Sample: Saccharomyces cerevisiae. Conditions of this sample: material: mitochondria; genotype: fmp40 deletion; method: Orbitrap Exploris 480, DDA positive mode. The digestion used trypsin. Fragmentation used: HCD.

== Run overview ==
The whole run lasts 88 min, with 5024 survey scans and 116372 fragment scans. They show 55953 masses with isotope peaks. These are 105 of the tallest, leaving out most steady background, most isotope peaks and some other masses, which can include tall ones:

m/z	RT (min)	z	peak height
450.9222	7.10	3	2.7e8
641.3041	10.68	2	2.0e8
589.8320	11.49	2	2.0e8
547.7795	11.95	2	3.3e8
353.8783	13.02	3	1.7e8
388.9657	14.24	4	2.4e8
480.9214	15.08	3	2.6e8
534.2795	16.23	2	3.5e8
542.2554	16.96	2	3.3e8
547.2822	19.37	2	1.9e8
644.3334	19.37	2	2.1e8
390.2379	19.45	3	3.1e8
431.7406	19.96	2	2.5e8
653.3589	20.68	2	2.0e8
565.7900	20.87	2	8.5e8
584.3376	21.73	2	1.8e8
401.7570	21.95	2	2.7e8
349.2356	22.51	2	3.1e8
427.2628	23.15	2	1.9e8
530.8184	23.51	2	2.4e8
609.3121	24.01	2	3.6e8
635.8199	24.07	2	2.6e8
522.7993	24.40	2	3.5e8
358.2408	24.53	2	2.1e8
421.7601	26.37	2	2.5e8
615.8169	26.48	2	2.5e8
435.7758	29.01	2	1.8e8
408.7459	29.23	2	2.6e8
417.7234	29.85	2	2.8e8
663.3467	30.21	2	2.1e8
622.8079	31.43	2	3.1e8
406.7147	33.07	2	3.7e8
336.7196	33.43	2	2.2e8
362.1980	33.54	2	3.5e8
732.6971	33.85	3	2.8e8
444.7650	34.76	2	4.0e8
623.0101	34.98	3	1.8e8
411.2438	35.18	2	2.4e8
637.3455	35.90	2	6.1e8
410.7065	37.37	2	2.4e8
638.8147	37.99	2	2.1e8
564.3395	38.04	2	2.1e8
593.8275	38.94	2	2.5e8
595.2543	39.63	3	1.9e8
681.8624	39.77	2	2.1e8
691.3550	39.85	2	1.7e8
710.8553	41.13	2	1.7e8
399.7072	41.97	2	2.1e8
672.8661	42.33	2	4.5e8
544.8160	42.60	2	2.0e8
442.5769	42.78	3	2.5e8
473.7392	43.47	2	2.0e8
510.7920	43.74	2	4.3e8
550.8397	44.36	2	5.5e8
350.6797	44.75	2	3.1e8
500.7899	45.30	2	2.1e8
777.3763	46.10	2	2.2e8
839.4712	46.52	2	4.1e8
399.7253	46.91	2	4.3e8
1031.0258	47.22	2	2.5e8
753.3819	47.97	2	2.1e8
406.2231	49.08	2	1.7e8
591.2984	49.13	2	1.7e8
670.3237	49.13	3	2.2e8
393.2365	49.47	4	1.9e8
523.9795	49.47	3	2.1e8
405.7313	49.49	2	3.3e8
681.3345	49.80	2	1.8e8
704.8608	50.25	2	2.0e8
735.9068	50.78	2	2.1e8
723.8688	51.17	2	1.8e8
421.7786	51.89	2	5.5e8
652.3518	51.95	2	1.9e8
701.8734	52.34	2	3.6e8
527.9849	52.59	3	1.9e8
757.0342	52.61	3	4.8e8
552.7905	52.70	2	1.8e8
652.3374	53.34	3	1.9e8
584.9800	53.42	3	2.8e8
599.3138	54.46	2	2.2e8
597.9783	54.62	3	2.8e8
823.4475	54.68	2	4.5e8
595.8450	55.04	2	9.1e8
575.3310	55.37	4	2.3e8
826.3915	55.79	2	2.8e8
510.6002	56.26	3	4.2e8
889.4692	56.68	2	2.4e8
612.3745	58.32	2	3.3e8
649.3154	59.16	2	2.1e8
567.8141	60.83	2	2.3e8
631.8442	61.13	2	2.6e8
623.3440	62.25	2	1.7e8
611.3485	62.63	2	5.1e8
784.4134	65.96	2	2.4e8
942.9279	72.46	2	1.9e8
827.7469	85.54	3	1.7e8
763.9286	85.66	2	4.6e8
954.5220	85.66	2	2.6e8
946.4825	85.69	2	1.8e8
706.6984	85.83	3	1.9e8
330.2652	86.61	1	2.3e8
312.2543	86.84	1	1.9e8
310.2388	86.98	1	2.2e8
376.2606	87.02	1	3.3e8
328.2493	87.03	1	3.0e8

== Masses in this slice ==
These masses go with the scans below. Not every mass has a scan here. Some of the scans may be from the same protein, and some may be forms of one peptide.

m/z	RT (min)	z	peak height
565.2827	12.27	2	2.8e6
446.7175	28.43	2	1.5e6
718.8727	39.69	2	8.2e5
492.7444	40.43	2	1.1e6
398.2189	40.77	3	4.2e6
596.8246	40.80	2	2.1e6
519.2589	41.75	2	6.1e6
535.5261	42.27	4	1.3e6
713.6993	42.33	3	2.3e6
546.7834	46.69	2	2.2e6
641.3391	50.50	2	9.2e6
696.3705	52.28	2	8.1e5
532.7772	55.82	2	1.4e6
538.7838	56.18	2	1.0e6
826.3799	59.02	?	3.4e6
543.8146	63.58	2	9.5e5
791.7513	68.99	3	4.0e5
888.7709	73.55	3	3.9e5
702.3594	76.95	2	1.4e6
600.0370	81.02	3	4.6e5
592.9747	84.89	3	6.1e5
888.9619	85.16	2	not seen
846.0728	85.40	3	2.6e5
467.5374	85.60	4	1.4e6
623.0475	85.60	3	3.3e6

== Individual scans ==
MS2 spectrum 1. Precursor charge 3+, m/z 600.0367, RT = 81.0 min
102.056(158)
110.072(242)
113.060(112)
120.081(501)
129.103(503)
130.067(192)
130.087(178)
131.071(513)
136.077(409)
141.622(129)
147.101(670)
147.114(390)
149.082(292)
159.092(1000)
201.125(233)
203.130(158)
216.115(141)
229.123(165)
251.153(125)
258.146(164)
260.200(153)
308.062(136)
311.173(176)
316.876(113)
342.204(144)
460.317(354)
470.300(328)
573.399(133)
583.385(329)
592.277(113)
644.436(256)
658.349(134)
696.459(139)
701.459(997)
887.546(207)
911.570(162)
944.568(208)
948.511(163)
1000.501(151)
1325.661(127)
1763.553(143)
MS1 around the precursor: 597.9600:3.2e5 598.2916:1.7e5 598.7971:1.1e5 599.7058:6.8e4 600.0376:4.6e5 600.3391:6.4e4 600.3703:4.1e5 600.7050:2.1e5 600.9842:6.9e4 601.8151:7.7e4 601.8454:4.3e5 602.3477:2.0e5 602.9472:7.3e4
Best hit: KELVILGTGWGAISLLK [very strong, 99%]
Protein: External NADH-ubiquinone oxidoreductase 2, mitochondrial (NDE2, Q07500)
Assigned peaks: imm. E 102.056, y1-H2O 129.103, y1-NH3 130.087, y1 147.114, imm. W 159.092, int(IS) 201.125, b2 258.146, y2 260.200, int(ELV) 342.204, y4 460.317, b4 470.300, y5 573.399, b5 583.385, y6 644.436, b6 696.459, y7 701.459, y8 887.546, b9 911.570, y9 944.568

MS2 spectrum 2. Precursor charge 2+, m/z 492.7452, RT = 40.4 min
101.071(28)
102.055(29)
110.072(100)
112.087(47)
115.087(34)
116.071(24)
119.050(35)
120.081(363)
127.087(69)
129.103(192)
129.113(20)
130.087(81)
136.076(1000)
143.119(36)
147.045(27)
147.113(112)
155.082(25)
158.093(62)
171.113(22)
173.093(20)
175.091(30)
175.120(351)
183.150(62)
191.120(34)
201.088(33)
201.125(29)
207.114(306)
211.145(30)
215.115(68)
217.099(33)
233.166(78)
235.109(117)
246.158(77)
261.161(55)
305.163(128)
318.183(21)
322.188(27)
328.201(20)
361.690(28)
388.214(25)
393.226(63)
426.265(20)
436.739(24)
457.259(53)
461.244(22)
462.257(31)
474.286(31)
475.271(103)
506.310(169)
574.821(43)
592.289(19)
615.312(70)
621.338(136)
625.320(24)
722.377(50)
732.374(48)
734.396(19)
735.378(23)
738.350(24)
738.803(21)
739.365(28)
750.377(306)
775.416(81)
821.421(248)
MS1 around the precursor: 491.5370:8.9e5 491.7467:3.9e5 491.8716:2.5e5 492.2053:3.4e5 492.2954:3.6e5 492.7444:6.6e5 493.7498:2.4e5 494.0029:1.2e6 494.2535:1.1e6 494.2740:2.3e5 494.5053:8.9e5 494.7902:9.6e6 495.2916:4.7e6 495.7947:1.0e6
Best hit: YAEDLFAR [very strong, 99%]
Protein: External NADH-ubiquinone oxidoreductase 2, mitochondrial (NDE2, Q07500)
Assigned peaks: imm. E 102.055, imm. R-NH3 112.087, imm. F 120.081, imm. R 129.113, imm. Y 136.076, y1-NH3 158.093, int(AE-CO) 173.093, y1 175.120, int(AE) 201.088, a2 207.114, b2-H2O 217.099, int(LF-CO) 233.166, b2 235.109, y2 246.158, int(LF) 261.161, y3 393.226, y4 506.310, y5 621.338, y6-H2O 732.374, y6 750.377, y7 821.421

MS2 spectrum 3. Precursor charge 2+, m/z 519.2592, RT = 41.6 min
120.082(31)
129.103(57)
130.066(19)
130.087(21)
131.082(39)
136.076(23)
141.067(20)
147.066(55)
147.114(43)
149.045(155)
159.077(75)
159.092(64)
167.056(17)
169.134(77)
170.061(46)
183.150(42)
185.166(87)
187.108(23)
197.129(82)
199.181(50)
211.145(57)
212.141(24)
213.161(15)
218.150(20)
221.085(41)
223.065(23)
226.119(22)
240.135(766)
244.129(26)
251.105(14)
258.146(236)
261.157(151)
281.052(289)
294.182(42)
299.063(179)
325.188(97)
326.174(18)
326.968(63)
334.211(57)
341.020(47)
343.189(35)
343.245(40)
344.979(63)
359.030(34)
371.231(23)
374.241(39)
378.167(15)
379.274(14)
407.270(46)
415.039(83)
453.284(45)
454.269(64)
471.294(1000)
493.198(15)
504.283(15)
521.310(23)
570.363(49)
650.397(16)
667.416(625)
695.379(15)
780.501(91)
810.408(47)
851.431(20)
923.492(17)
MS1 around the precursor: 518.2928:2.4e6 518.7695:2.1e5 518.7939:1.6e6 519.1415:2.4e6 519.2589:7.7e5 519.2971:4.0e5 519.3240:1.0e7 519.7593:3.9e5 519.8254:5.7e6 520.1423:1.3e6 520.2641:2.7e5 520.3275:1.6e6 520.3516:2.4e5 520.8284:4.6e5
Best hit: WNNSELFK [strong, 90%]
Protein: Probable proline--tRNA ligase, mitochondrial (AIM10, P39965)
Assigned peaks: imm. F 120.082, y1-H2O 129.103, y1-NH3 130.087, y1 147.114, imm. W 159.092, y2 294.182, y3 407.270, y7 851.431
Looks chimeric with: ASVIPVPLNK (2+, m/z 519.32): b2 159.077, b3 258.146, y2 261.157, b4 371.231, y3 374.241, y4 471.294, y5 570.363, y6 667.416, y7 780.501

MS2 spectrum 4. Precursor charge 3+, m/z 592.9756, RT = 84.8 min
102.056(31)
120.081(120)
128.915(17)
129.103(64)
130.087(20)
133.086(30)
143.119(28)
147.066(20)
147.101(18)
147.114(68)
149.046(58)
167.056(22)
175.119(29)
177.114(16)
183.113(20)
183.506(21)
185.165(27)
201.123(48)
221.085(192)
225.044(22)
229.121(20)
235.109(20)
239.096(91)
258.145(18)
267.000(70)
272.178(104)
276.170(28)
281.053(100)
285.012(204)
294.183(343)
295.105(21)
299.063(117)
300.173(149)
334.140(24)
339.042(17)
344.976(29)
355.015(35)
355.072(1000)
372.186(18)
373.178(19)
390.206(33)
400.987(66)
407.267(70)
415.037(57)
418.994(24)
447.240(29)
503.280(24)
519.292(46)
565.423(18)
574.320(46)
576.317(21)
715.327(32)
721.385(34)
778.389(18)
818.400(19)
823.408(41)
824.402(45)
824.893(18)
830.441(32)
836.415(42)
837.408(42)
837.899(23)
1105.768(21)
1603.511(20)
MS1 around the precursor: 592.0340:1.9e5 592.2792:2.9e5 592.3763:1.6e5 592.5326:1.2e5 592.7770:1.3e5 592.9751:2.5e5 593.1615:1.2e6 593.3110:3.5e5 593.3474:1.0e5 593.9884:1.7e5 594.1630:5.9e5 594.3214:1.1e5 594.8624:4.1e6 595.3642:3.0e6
Best hit: LSGNDLDLLDFAINEK [strong, 90%]
Protein: Genetic interactor of prohibitin 7, mitochondrial (GEP7, P53171)
Assigned peaks: imm. E 102.056, imm. F 120.081, y1-H2O 129.103, y1-NH3 130.087, y1 147.114, b2-H2O 183.113, b2 201.123, b3 258.145, b4 372.186, y3-NH3 373.178, y4 503.280, y5 574.320, b7 715.327, y6 721.385, y7-H2O 818.400, y15-H2O++ 823.408, y7 836.415

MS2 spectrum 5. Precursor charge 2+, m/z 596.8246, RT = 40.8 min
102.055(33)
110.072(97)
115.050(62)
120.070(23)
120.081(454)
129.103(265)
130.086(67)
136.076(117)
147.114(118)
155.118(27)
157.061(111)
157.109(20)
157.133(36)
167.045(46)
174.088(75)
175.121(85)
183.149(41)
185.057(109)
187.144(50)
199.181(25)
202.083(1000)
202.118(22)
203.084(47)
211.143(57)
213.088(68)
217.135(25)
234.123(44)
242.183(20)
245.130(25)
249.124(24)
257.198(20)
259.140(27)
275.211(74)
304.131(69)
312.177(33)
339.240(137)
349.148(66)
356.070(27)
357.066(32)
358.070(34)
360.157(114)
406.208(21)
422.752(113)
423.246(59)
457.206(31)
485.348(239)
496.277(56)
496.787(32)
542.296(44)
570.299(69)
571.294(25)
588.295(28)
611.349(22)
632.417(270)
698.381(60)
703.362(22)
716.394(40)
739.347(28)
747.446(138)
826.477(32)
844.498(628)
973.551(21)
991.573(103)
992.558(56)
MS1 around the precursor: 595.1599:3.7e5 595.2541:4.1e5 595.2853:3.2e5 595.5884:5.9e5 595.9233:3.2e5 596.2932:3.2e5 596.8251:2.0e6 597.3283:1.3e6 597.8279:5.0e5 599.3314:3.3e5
Best hit: SNFPDFPLKK [very strong, 99%]
Protein: Probable proline--tRNA ligase, mitochondrial (AIM10, P39965)
Assigned peaks: imm. F 120.081, y1-H2O 129.103, y1-NH3 130.086, y1 147.114, a2 174.088, int(PL-CO) 183.149, b2-NH3 185.057, b2 202.083, b2 isotope 203.084, int(PL) 211.143, int(PD) 213.088, int(FP-CO) 217.135, int(FP) 245.130, y2-H2O 257.198, y2 275.211, int(PLK) 339.240, int(FPD) 360.157, y7++ 422.752, y4 485.348, int(PDFPL) 570.299, y5 632.417, y6 747.446, y7 844.498, y8-H2O 973.551, y8 991.573

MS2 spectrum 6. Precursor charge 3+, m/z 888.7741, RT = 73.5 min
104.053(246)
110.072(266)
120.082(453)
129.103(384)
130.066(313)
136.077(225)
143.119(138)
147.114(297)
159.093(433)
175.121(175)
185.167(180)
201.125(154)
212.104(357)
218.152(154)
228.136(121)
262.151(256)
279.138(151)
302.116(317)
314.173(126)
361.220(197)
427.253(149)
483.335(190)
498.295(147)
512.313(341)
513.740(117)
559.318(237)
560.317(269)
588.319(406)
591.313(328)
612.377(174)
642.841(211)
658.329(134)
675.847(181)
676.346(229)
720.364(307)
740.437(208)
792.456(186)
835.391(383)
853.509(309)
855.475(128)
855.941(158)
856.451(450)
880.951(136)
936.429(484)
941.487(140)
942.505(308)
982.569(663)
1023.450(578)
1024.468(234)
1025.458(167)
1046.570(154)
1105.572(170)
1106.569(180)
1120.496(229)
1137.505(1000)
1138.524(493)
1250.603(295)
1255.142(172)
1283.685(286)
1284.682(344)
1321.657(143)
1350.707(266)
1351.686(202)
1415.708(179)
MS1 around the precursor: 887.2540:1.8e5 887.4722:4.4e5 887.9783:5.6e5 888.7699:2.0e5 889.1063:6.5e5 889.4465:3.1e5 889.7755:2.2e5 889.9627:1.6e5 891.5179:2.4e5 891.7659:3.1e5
Best hit: KLQIEQLEWDMLNSTDETEVSR [very strong, 99%]
Protein: External NADH-ubiquinone oxidoreductase 2, mitochondrial (NDE2, Q07500)
Assigned peaks: imm. M 104.053, imm. W 159.093, y1 175.121, int(LN) 228.136, y2 262.151, int(WD) 302.116, y3 361.220, b7++ 427.253, b4 483.335, y5 591.313, b5 612.377, y6 720.364, b6 740.437, y7 835.391, b7 853.509, b14-H2O++ 855.941, y8 936.429, b8 982.569, y9 1023.450, y10-NH3 1120.496, y10 1137.505, y11 1250.603, b10 1283.685, b10 isotope 1284.682

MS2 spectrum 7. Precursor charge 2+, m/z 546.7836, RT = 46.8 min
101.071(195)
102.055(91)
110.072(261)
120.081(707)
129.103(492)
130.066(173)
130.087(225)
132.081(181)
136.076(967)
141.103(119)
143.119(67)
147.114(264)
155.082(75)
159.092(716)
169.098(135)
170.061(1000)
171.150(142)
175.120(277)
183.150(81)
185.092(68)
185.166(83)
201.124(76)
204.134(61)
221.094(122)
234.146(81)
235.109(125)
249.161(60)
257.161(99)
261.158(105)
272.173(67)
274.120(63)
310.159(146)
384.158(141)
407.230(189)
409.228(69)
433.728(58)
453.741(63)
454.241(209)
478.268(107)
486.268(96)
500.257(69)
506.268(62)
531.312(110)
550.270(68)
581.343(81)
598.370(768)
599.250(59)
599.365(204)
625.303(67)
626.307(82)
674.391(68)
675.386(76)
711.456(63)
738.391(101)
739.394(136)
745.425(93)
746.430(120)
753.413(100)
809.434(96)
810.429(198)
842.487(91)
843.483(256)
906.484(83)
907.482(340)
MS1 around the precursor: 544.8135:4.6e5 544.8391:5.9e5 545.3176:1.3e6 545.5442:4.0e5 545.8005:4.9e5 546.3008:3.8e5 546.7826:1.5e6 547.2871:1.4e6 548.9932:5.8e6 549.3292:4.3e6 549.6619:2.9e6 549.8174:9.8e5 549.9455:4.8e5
Best hit: WPAIM[Oxidation]APYK [very strong, 99%]
Protein: Probable proline--tRNA ligase, mitochondrial (AIM10, P39965)
Assigned peaks: y1-H2O 129.103, y1-NH3 130.087, imm. Y 136.076, y1 147.114, imm. W 159.092, y3 407.230, y8++ 453.741, y4 478.268, int(PAIM[Oxidation]A) 500.257, y5 625.303, y6-CH4SO 674.391, y6 738.391, y7-CH4SO 745.425, y7 809.434, y8-CH4SO 842.487, y8 906.484

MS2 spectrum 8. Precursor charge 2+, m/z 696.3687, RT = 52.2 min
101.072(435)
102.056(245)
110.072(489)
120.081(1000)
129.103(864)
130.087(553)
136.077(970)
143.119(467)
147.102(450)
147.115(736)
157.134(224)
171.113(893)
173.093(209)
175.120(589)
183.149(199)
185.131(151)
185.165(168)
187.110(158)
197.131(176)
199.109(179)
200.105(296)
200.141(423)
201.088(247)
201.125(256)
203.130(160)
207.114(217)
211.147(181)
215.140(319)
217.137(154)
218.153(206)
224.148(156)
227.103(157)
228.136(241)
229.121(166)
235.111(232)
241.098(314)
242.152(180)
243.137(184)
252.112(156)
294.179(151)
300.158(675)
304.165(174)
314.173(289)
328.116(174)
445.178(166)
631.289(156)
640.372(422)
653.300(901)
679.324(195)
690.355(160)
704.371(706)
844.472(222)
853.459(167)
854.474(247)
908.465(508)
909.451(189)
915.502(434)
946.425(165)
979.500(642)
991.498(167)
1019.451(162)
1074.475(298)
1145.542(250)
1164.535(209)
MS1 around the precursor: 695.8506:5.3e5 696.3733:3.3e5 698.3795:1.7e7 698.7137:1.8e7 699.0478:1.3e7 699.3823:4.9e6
Best hit: VAELAGFPM[Oxidation]EALK [very strong, 98%]
Protein: DNA mismatch repair protein MSH1, mitochondrial (MSH1, P25846)
Assigned peaks: imm. E 102.056, imm. F 120.081, y1-H2O 129.103, y1-NH3 130.087, a2 143.119, y1 147.115, b2 171.113, int(LAG) 242.152, b3 300.158, int(AEL) 314.173, int(PM[Oxidation]EA) 445.178, y6-CH4SO 640.372, y6 704.371, y8 908.465, y9-CH4SO 915.502, y9 979.500

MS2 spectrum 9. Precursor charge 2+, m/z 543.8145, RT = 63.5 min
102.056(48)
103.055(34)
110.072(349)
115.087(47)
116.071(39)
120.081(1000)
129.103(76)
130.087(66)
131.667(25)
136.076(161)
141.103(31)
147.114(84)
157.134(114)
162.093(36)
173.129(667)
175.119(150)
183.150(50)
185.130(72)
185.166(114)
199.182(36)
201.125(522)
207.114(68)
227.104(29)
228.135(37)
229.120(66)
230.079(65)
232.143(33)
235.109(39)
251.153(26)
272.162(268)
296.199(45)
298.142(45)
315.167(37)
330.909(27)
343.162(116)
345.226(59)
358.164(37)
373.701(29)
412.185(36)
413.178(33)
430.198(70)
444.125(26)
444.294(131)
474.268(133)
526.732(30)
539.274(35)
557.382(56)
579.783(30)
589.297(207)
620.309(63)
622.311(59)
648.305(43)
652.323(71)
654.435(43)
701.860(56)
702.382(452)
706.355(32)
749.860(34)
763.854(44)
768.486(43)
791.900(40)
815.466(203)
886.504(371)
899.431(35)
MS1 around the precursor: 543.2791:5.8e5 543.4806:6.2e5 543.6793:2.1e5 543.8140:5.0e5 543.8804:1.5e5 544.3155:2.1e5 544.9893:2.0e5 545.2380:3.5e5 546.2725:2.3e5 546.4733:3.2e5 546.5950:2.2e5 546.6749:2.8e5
Best hit: SLAILDEIGR [very strong, 99%]
Protein: DNA mismatch repair protein MSH1, mitochondrial (MSH1, P25846)
Assigned peaks: imm. E 102.056, int(LA-CO) 157.134, a2 173.129, y1 175.119, int(LA) 185.130, b2 201.125, int(LD) 229.120, y2 232.143, b3 272.162, y3 345.226, int(LDE) 358.164, y4 474.268, y5 589.297, y6 702.382, y7 815.466, y8 886.504

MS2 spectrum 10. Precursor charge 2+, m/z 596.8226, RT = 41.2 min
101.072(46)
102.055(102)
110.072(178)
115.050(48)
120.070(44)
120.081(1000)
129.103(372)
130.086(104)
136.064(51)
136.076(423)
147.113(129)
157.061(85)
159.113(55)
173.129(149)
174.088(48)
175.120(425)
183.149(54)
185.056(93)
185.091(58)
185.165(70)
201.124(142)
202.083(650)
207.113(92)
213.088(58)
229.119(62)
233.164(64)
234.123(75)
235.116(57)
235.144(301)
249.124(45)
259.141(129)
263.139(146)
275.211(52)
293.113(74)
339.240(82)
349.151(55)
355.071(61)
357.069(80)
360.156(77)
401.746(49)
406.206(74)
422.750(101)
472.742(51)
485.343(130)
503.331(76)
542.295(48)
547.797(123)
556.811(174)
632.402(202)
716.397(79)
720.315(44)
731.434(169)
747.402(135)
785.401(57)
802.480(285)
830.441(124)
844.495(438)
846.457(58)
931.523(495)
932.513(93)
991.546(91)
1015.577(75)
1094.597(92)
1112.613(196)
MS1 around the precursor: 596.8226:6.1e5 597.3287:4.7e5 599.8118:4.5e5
Same precursor as scan 5 and at about the same time. Recurring here: scan 5's b2, y1, y2, y4, y5, y7 and y7++.
Best hit: SNFPDFPLKK [very strong, 99%]
Protein: Probable proline--tRNA ligase, mitochondrial (AIM10, P39965)
Assigned peaks: imm. F 120.081, y1-H2O 129.103, y1-NH3 130.086, y1 147.113, a2 174.088, b2-NH3 185.056, b2 202.083, y2 275.211, int(PLK) 339.240, b3 349.151, int(FPD) 360.156, y7++ 422.750, y4 485.343, y5 632.402, y7 844.495, y8 991.546

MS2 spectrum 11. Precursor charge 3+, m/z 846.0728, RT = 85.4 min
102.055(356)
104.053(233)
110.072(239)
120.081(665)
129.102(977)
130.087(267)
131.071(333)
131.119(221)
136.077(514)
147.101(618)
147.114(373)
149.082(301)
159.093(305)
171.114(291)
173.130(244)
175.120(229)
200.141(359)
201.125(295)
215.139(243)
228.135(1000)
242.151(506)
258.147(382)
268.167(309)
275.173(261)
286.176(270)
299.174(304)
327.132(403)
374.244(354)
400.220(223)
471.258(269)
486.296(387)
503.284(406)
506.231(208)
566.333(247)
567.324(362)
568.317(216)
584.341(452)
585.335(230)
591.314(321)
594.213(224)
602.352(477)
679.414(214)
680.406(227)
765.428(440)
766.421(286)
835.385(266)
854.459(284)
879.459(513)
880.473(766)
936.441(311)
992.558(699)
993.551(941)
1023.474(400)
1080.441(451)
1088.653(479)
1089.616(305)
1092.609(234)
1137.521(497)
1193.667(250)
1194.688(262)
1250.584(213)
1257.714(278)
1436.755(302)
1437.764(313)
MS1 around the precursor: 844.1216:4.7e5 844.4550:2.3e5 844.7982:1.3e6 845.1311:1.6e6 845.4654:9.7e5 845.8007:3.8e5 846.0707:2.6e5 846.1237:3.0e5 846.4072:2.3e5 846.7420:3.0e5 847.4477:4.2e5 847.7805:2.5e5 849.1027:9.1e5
Compared with scan 6, the neutral mass is about 128.10 Da lighter. Recurring here: scan 6's y1, y5, y7, y8, y9, y10 and y11. Moved by the same mass: scan 6's b8 to 854.459 (b7 here).
Best hit: LQIEQLEWDMLNSTDETEVSR [strong, 90%]
Protein: External NADH-ubiquinone oxidoreductase 2, mitochondrial (NDE2, Q07500)
Assigned peaks: imm. E 102.055, imm. M 104.053, imm. W 159.093, y1 175.120, b2 242.151, y5 591.314, y7 835.385, b7 854.459, y8 936.441, y9 1023.474, y10 1137.521, y11 1250.584

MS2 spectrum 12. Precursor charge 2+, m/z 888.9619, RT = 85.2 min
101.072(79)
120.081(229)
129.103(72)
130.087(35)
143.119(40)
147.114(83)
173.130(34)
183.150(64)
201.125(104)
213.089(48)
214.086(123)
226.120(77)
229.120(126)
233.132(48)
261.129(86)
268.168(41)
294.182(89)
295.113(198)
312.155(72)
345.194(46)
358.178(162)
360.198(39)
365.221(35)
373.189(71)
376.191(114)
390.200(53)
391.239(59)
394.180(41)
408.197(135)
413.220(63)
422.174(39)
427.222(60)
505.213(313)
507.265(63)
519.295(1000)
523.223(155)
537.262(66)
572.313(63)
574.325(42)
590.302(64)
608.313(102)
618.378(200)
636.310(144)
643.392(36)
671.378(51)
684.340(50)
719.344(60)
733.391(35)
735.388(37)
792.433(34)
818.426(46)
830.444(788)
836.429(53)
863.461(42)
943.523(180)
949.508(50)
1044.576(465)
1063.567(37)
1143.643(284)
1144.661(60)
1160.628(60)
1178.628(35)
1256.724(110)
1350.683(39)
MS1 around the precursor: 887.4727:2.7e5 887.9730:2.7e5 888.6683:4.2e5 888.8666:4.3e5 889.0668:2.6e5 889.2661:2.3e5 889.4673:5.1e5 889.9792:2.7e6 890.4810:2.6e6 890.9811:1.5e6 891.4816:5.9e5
The same neutral mass as scan 4, at another charge and at about the same time. The peaks in common include that scan's b2, y1, y5 and y7.
Best hit: LSGNDLDLLDFAINEK [strong, 90%]
Protein: Genetic interactor of prohibitin 7, mitochondrial (GEP7, P53171)
Assigned peaks: imm. F 120.081, y1-H2O 129.103, y1-NH3 130.087, y1 147.114, a2 173.130, b2 201.125, y3 390.200, y5 574.325, y7 836.429, y8 949.508, y9-H2O 1044.576

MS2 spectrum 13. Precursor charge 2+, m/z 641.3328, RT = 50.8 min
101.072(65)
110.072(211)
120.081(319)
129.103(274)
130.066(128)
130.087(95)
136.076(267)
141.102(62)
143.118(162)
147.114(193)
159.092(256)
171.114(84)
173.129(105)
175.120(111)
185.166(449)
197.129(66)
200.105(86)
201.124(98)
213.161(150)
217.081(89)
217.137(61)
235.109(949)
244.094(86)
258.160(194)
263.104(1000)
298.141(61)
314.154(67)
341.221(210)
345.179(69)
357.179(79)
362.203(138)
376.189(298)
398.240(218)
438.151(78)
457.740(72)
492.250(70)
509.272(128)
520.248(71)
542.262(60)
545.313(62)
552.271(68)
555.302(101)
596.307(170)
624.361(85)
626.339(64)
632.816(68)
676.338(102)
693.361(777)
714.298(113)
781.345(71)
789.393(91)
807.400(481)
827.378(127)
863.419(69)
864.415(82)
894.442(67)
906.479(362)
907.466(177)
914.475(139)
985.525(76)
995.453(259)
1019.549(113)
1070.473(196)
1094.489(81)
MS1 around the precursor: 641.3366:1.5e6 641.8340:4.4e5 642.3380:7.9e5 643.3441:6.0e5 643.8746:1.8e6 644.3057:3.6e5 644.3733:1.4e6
Best hit: DFIVNPSFNTK [very strong, 99%]
Protein: DNA mismatch repair protein MSH1, mitochondrial (MSH1, P25846)
Assigned peaks: imm. F 120.081, y1-H2O 129.103, y1-NH3 130.087, y1 147.114, int(IV-CO) 185.166, int(IV) 213.161, a2 235.109, b2 263.104, y3-NH3 345.179, y3 362.203, b3 376.189, y4-NH3 492.250, y4 509.272, y5 596.307, precursor-NH3++ 632.816, y6-NH3 676.338, y6 693.361, y7-H2O 789.393, y7 807.400, y8 906.479, y9 1019.549

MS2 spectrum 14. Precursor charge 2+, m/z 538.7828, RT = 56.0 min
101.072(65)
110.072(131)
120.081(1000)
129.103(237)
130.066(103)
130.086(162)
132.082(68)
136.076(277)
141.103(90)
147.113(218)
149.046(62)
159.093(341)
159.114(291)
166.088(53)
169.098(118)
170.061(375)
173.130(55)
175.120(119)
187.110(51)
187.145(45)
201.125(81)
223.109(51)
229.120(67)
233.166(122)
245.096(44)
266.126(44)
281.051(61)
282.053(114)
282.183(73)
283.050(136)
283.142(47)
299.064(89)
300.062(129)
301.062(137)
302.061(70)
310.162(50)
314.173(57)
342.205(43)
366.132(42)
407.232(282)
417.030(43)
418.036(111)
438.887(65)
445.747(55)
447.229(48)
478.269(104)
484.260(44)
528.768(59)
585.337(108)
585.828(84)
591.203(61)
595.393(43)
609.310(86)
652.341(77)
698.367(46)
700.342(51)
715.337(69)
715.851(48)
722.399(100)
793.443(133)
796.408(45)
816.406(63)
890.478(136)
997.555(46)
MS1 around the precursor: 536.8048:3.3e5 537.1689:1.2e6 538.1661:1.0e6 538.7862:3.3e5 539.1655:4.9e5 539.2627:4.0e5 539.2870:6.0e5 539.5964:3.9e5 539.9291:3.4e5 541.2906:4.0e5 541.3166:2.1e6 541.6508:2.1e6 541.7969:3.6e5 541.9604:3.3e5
Relative to scan 7, the neutral mass is about 16.00 Da lighter. The peaks in common include scan 7's y1, y3 and y4. Shifted by that mass, divided by the ion's charge: that scan's y5 to 609.310, y6 to 722.399, y7 to 793.443, y8 to 890.478, y8++ to 445.747.
Best hit: WPAIMAPYK [strong, 90%]
Protein: Probable proline--tRNA ligase, mitochondrial (AIM10, P39965)
Assigned peaks: y1-H2O 129.103, y1-NH3 130.086, imm. Y 136.076, y1 147.113, imm. W 159.093, b2-H2O 266.126, int(PAI) 282.183, y3 407.232, y8++ 445.747, y4 478.269, int(PAIMA) 484.260, y5 609.310, b6-H2O 652.341, y6 722.399, y7 793.443, y8 890.478

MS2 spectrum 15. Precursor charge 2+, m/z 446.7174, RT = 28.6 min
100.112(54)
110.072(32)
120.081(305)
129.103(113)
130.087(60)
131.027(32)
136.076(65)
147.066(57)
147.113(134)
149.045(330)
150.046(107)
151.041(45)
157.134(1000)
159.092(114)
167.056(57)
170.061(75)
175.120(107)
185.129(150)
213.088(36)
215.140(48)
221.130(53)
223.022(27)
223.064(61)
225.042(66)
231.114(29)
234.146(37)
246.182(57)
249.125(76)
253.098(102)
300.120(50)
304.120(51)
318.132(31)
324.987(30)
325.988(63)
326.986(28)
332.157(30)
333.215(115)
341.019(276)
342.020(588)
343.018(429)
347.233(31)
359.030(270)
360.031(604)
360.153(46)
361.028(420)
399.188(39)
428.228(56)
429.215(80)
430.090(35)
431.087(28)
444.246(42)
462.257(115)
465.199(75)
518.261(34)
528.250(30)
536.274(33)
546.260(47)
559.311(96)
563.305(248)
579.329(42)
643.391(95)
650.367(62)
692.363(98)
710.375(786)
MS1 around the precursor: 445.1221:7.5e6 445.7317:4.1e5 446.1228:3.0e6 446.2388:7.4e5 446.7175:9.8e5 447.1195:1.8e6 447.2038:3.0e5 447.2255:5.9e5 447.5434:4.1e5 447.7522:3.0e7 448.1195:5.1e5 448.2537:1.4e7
Best hit: WM[Oxidation]PDLSK [strong, 90%]
Protein: External NADH-ubiquinone oxidoreductase 2, mitochondrial (NDE2, Q07500)
Assigned peaks: y1-H2O 129.103, y1-NH3 130.087, y1 147.113, imm. W 159.092, y2 234.146, y3 347.233, y4-H2O 444.246, y4 462.257, y5 559.311

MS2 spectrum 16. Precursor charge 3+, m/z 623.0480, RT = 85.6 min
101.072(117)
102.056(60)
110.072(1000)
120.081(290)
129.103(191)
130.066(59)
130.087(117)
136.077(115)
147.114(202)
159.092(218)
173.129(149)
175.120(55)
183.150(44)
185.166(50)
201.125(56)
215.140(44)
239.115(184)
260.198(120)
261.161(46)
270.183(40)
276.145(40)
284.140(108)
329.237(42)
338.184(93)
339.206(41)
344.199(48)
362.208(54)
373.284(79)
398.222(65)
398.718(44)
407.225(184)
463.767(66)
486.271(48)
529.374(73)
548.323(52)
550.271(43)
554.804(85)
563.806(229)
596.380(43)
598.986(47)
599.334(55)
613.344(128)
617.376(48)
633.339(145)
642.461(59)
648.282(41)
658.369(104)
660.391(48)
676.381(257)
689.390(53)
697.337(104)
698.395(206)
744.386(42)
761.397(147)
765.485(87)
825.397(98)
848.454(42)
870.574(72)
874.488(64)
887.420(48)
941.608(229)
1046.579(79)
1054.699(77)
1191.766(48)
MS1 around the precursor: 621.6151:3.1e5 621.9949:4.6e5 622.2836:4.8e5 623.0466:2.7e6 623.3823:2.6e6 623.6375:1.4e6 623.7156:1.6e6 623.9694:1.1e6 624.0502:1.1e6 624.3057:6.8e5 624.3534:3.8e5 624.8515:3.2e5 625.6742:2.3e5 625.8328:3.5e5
Best hit: HTVPIQHLAEVIGVLLK [very strong, 99%]
Protein: Probable proline--tRNA ligase, mitochondrial (AIM10, P39965)
Assigned peaks: imm. Q 101.072, imm. E 102.056, imm. H 110.072, y1-H2O 129.103, y1-NH3 130.087, y1 147.114, int(TV-CO) 173.129, int(TV) 201.125, b2 239.115, y2 260.198, int(VIG) 270.183, b3 338.184, int(PIQ) 339.206, y3 373.284, b7-H2O++ 398.222, b7++ 407.225, b8++ 463.767, y5 529.374, b5 548.323, b10-H2O++ 554.804, b10++ 563.806, y11++ 596.380, b11++ 613.344, precursor-NH3+++ 617.376, y6 642.461, b6-H2O 658.369, int(PIQHLA) 660.391, b6 676.381, b13-H2O++ 689.390, b13++ 698.395, y14++ 765.485, y8 870.574, y9 941.608, y10 1054.699, y11 1191.766

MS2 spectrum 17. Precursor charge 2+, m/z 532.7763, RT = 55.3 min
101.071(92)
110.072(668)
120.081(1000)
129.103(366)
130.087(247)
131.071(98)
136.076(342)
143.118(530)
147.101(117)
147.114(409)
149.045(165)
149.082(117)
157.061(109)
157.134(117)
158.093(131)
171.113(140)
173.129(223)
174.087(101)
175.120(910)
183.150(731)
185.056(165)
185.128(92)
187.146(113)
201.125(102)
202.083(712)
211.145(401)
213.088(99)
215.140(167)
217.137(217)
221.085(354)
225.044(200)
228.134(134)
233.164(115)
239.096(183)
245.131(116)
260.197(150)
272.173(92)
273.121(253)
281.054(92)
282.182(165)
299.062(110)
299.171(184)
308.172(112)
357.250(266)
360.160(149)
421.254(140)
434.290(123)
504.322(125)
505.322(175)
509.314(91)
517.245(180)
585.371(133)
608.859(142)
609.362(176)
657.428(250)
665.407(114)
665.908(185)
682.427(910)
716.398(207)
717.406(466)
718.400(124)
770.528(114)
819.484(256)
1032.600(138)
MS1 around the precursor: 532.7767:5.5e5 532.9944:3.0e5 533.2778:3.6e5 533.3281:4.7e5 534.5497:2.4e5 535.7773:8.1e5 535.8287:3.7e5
Relative to scan 10, the neutral mass is about 128.09 Da lighter. Shared peaks include scan 10's b2 and y1. Shifted by that mass: that scan's y4 to 357.250 (y3 here), y5 to 504.322 (y4 here), y7 to 716.398 (y6 here).
Best hit: SNFPDFPLK [very strong, 99%]
Protein: Probable proline--tRNA ligase, mitochondrial (AIM10, P39965)
Assigned peaks: imm. F 120.081, y1-H2O 129.103, y1-NH3 130.087, y1 147.114, a2 174.087, b2-NH3 185.056, b2 202.083, y2 260.197, y3 357.250, y4 504.322, y6 716.398

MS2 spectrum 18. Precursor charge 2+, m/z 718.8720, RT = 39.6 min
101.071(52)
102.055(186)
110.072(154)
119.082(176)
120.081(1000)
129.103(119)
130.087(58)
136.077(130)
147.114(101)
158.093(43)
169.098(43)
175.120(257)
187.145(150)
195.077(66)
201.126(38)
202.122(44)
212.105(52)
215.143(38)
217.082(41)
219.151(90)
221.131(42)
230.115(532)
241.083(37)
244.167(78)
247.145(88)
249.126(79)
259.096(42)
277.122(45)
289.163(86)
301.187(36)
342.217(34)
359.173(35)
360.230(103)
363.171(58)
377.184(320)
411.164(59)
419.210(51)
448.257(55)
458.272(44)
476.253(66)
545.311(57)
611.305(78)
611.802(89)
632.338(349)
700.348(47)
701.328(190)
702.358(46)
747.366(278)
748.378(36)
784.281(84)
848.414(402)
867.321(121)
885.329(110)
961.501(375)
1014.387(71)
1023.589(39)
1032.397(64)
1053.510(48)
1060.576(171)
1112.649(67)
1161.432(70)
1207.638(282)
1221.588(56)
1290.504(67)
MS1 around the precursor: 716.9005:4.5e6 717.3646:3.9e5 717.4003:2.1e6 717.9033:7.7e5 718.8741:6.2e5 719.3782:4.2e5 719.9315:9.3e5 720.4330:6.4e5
Best hit: TQFVLTN[Deamidated]SSPSVR [very strong, 99%]
Protein: Genetic interactor of prohibitin 7, mitochondrial (GEP7, P53171)
Assigned peaks: imm. Q 101.071, imm. F 120.081, y1-NH3 158.093, y1 175.120, a2 202.122, b2-H2O 212.105, int(TN[Deamidated]) 217.082, int(FV-CO) 219.151, b2 230.115, int(FV) 247.145, b3-H2O 359.173, int(FVL) 360.230, b3 377.184, a4 448.257, y4 458.272, b4 476.253, y5 545.311, y6 632.338, y7 747.366, y8 848.414, y9 961.501, y10 1060.576, y11 1207.638

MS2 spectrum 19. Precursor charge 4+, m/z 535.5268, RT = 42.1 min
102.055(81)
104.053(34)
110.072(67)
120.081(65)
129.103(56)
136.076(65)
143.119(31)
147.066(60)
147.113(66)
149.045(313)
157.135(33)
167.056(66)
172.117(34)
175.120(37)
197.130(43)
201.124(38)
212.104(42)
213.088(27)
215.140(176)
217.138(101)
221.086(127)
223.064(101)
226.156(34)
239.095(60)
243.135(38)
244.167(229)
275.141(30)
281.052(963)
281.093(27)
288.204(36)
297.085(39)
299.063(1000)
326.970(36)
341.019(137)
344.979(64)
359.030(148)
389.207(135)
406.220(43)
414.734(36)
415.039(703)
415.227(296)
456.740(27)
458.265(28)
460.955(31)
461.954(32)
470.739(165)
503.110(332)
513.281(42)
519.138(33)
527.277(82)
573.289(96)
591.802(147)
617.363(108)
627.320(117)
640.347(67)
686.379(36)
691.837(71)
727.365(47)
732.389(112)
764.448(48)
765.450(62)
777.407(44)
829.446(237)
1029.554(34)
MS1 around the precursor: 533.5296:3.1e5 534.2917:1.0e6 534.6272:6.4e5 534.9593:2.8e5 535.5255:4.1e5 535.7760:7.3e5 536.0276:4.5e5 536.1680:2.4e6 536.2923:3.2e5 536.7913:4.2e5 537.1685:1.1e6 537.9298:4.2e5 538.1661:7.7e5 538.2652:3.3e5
Best hit: RTPGEVHYIEAEALDVDPK [very strong, 99%]
Protein: External NADH-ubiquinone oxidoreductase 2, mitochondrial (NDE2, Q07500)
Assigned peaks: imm. E 102.055, imm. H 110.072, y1-H2O 129.103, imm. Y 136.076, y1 147.113, y2-H2O 226.156, y2 244.167, b7++ 389.207, y4 458.265, b8++ 470.739, b9++ 527.277, y5 573.289, b10++ 591.802, b11++ 627.320, b6 640.347, y6 686.379, b12++ 691.837, b13++ 727.365, b7 777.407

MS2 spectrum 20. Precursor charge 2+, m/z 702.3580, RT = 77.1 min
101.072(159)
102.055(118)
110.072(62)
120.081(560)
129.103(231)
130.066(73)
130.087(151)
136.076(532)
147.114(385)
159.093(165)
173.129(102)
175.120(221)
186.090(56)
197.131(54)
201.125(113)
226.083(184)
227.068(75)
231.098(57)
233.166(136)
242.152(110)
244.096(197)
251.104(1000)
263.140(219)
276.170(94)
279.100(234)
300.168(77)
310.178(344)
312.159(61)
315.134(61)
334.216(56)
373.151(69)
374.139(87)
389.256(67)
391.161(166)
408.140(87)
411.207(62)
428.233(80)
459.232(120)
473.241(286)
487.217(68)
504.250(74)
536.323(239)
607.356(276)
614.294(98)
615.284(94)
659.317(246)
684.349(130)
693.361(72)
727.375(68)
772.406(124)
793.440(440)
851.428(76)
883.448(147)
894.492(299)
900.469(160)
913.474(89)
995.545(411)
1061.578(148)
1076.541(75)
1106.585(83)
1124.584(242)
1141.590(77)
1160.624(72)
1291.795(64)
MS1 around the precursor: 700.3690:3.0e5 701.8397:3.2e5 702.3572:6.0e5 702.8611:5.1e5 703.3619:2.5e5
Best hit: QDFIQLWYYK [very strong, 99%]
Protein: Genetic interactor of prohibitin 7, mitochondrial (GEP7, P53171)
Assigned peaks: a1 101.072, imm. F 120.081, y1-H2O 129.103, y1-NH3 130.087, imm. Y 136.076, y1 147.114, imm. W 159.093, b2-H2O 226.083, b2-NH3 227.068, int(IQ) 242.152, b2 244.096, y2 310.178, b3-H2O 373.151, b3-NH3 374.139, b3 391.161, int(QLW) 428.233, y3 473.241, b4-NH3 487.217, b4 504.250, b5-H2O 614.294, b5-NH3 615.284, y4 659.317, precursor-H2O++ 693.361, b6-H2O 727.375, y5 772.406, y6-NH3 883.448, y6 900.469, b7-H2O 913.474, b8-H2O 1076.541, y8 1160.624
Looks chimeric with: DYETTWAFLTR (2+, m/z 701.84): y1 175.120, y2 276.170, b2 279.100, y3 389.256, b3 408.140, y4 536.323, y5 607.356, y6 793.440, y7 894.492, y9 1124.584

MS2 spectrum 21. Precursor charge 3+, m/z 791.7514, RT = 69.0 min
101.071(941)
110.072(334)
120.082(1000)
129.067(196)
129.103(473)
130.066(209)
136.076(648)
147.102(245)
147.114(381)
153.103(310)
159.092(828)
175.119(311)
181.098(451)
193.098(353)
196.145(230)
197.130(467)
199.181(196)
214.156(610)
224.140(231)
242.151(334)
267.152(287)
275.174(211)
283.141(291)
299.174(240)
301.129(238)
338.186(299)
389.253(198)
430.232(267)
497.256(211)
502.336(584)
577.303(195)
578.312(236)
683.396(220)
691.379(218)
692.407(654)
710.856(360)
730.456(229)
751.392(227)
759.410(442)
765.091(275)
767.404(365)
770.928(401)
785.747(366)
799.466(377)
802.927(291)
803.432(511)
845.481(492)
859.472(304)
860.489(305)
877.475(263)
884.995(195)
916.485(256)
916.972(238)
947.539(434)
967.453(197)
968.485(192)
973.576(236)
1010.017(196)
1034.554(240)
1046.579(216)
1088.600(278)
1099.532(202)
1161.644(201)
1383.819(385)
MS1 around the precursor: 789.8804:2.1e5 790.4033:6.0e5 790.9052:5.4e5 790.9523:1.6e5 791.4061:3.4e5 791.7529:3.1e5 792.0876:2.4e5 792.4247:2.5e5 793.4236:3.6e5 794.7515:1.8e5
Best hit: QLNWNLALNAM[Oxidation]DKDIDLTLR [very strong, 99%]
Protein: Probable proline--tRNA ligase, mitochondrial (AIM10, P39965)
Assigned peaks: a1 101.071, imm. W 159.092, y1 175.119, a2 214.156, b2-H2O 224.140, b2 242.151, int(NLA) 299.174, b3-H2O 338.186, y3 389.253, y4 502.336, y12++ 710.856, y6 730.456, b6-H2O 751.392, y13++ 767.404, y14-CH4SO++ 770.928, precursor-H2O+++ 785.747, y14++ 802.927, y14++ isotope 803.432, y7 845.481, y15++ 859.472, y16++ 916.485, y8 973.576, y9 1088.600

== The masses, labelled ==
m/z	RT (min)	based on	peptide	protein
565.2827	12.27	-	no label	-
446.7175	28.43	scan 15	WM[Oxidation]PDLSK	NDE2
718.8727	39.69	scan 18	TQFVLTN[Deamidated]SSPSVR	GEP7
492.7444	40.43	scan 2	YAEDLFAR	NDE2
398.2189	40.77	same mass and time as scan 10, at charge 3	SNFPDFPLKK	AIM10
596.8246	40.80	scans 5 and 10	SNFPDFPLKK	AIM10
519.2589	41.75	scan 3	WNNSELFK	AIM10
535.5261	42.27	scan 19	RTPGEVHYIEAEALDVDPK	NDE2
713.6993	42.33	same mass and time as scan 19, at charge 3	RTPGEVHYIEAEALDVDPK	NDE2
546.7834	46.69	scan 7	WPAIM[Oxidation]APYK	AIM10
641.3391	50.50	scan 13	DFIVNPSFNTK	MSH1
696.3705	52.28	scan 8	VAELAGFPM[Oxidation]EALK	MSH1
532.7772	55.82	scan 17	SNFPDFPLK	AIM10
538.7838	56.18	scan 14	WPAIMAPYK	AIM10
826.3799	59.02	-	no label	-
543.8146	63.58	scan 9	SLAILDEIGR	MSH1
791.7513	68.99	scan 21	QLNWNLALNAM[Oxidation]DKDIDLTLR	AIM10
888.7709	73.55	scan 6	KLQIEQLEWDMLNSTDETEVSR	NDE2
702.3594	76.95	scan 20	QDFIQLWYYK	GEP7
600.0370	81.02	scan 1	KELVILGTGWGAISLLK	NDE2
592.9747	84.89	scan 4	LSGNDLDLLDFAINEK	GEP7
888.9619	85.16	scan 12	LSGNDLDLLDFAINEK	GEP7
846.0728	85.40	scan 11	LQIEQLEWDMLNSTDETEVSR	NDE2
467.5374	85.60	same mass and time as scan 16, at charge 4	HTVPIQHLAEVIGVLLK	AIM10
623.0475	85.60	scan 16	HTVPIQHLAEVIGVLLK	AIM10

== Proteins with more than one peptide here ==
- Scans 1, 2, 6, 11, 15 and 19: 6 peptides of External NADH-ubiquinone oxidoreductase 2, mitochondrial (NDE2, Q07500). These scans cover residues 98-114, 161-179, 289-295, 319-326 and 438-459 of its 545 residues.
- Scans 3, 5, 7, 10, 14, 16, 17 and 21: 6 peptides of Probable proline--tRNA ligase, mitochondrial (AIM10, P39965). These scans cover residues 94-101, 279-298, 333-342, 438-446 and 558-574 of its 576 residues.
- Scans 4, 12, 18 and 20: 3 peptides of Genetic interactor of prohibitin 7, mitochondrial (GEP7, P53171). These scans cover residues 143-158, 168-177 and 186-198 of its 287 residues.
- Scans 8, 9 and 13: 3 peptides of DNA mismatch repair protein MSH1, mitochondrial (MSH1, P25846). These scans cover residues 559-569, 845-854 and 940-952 of its 959 residues.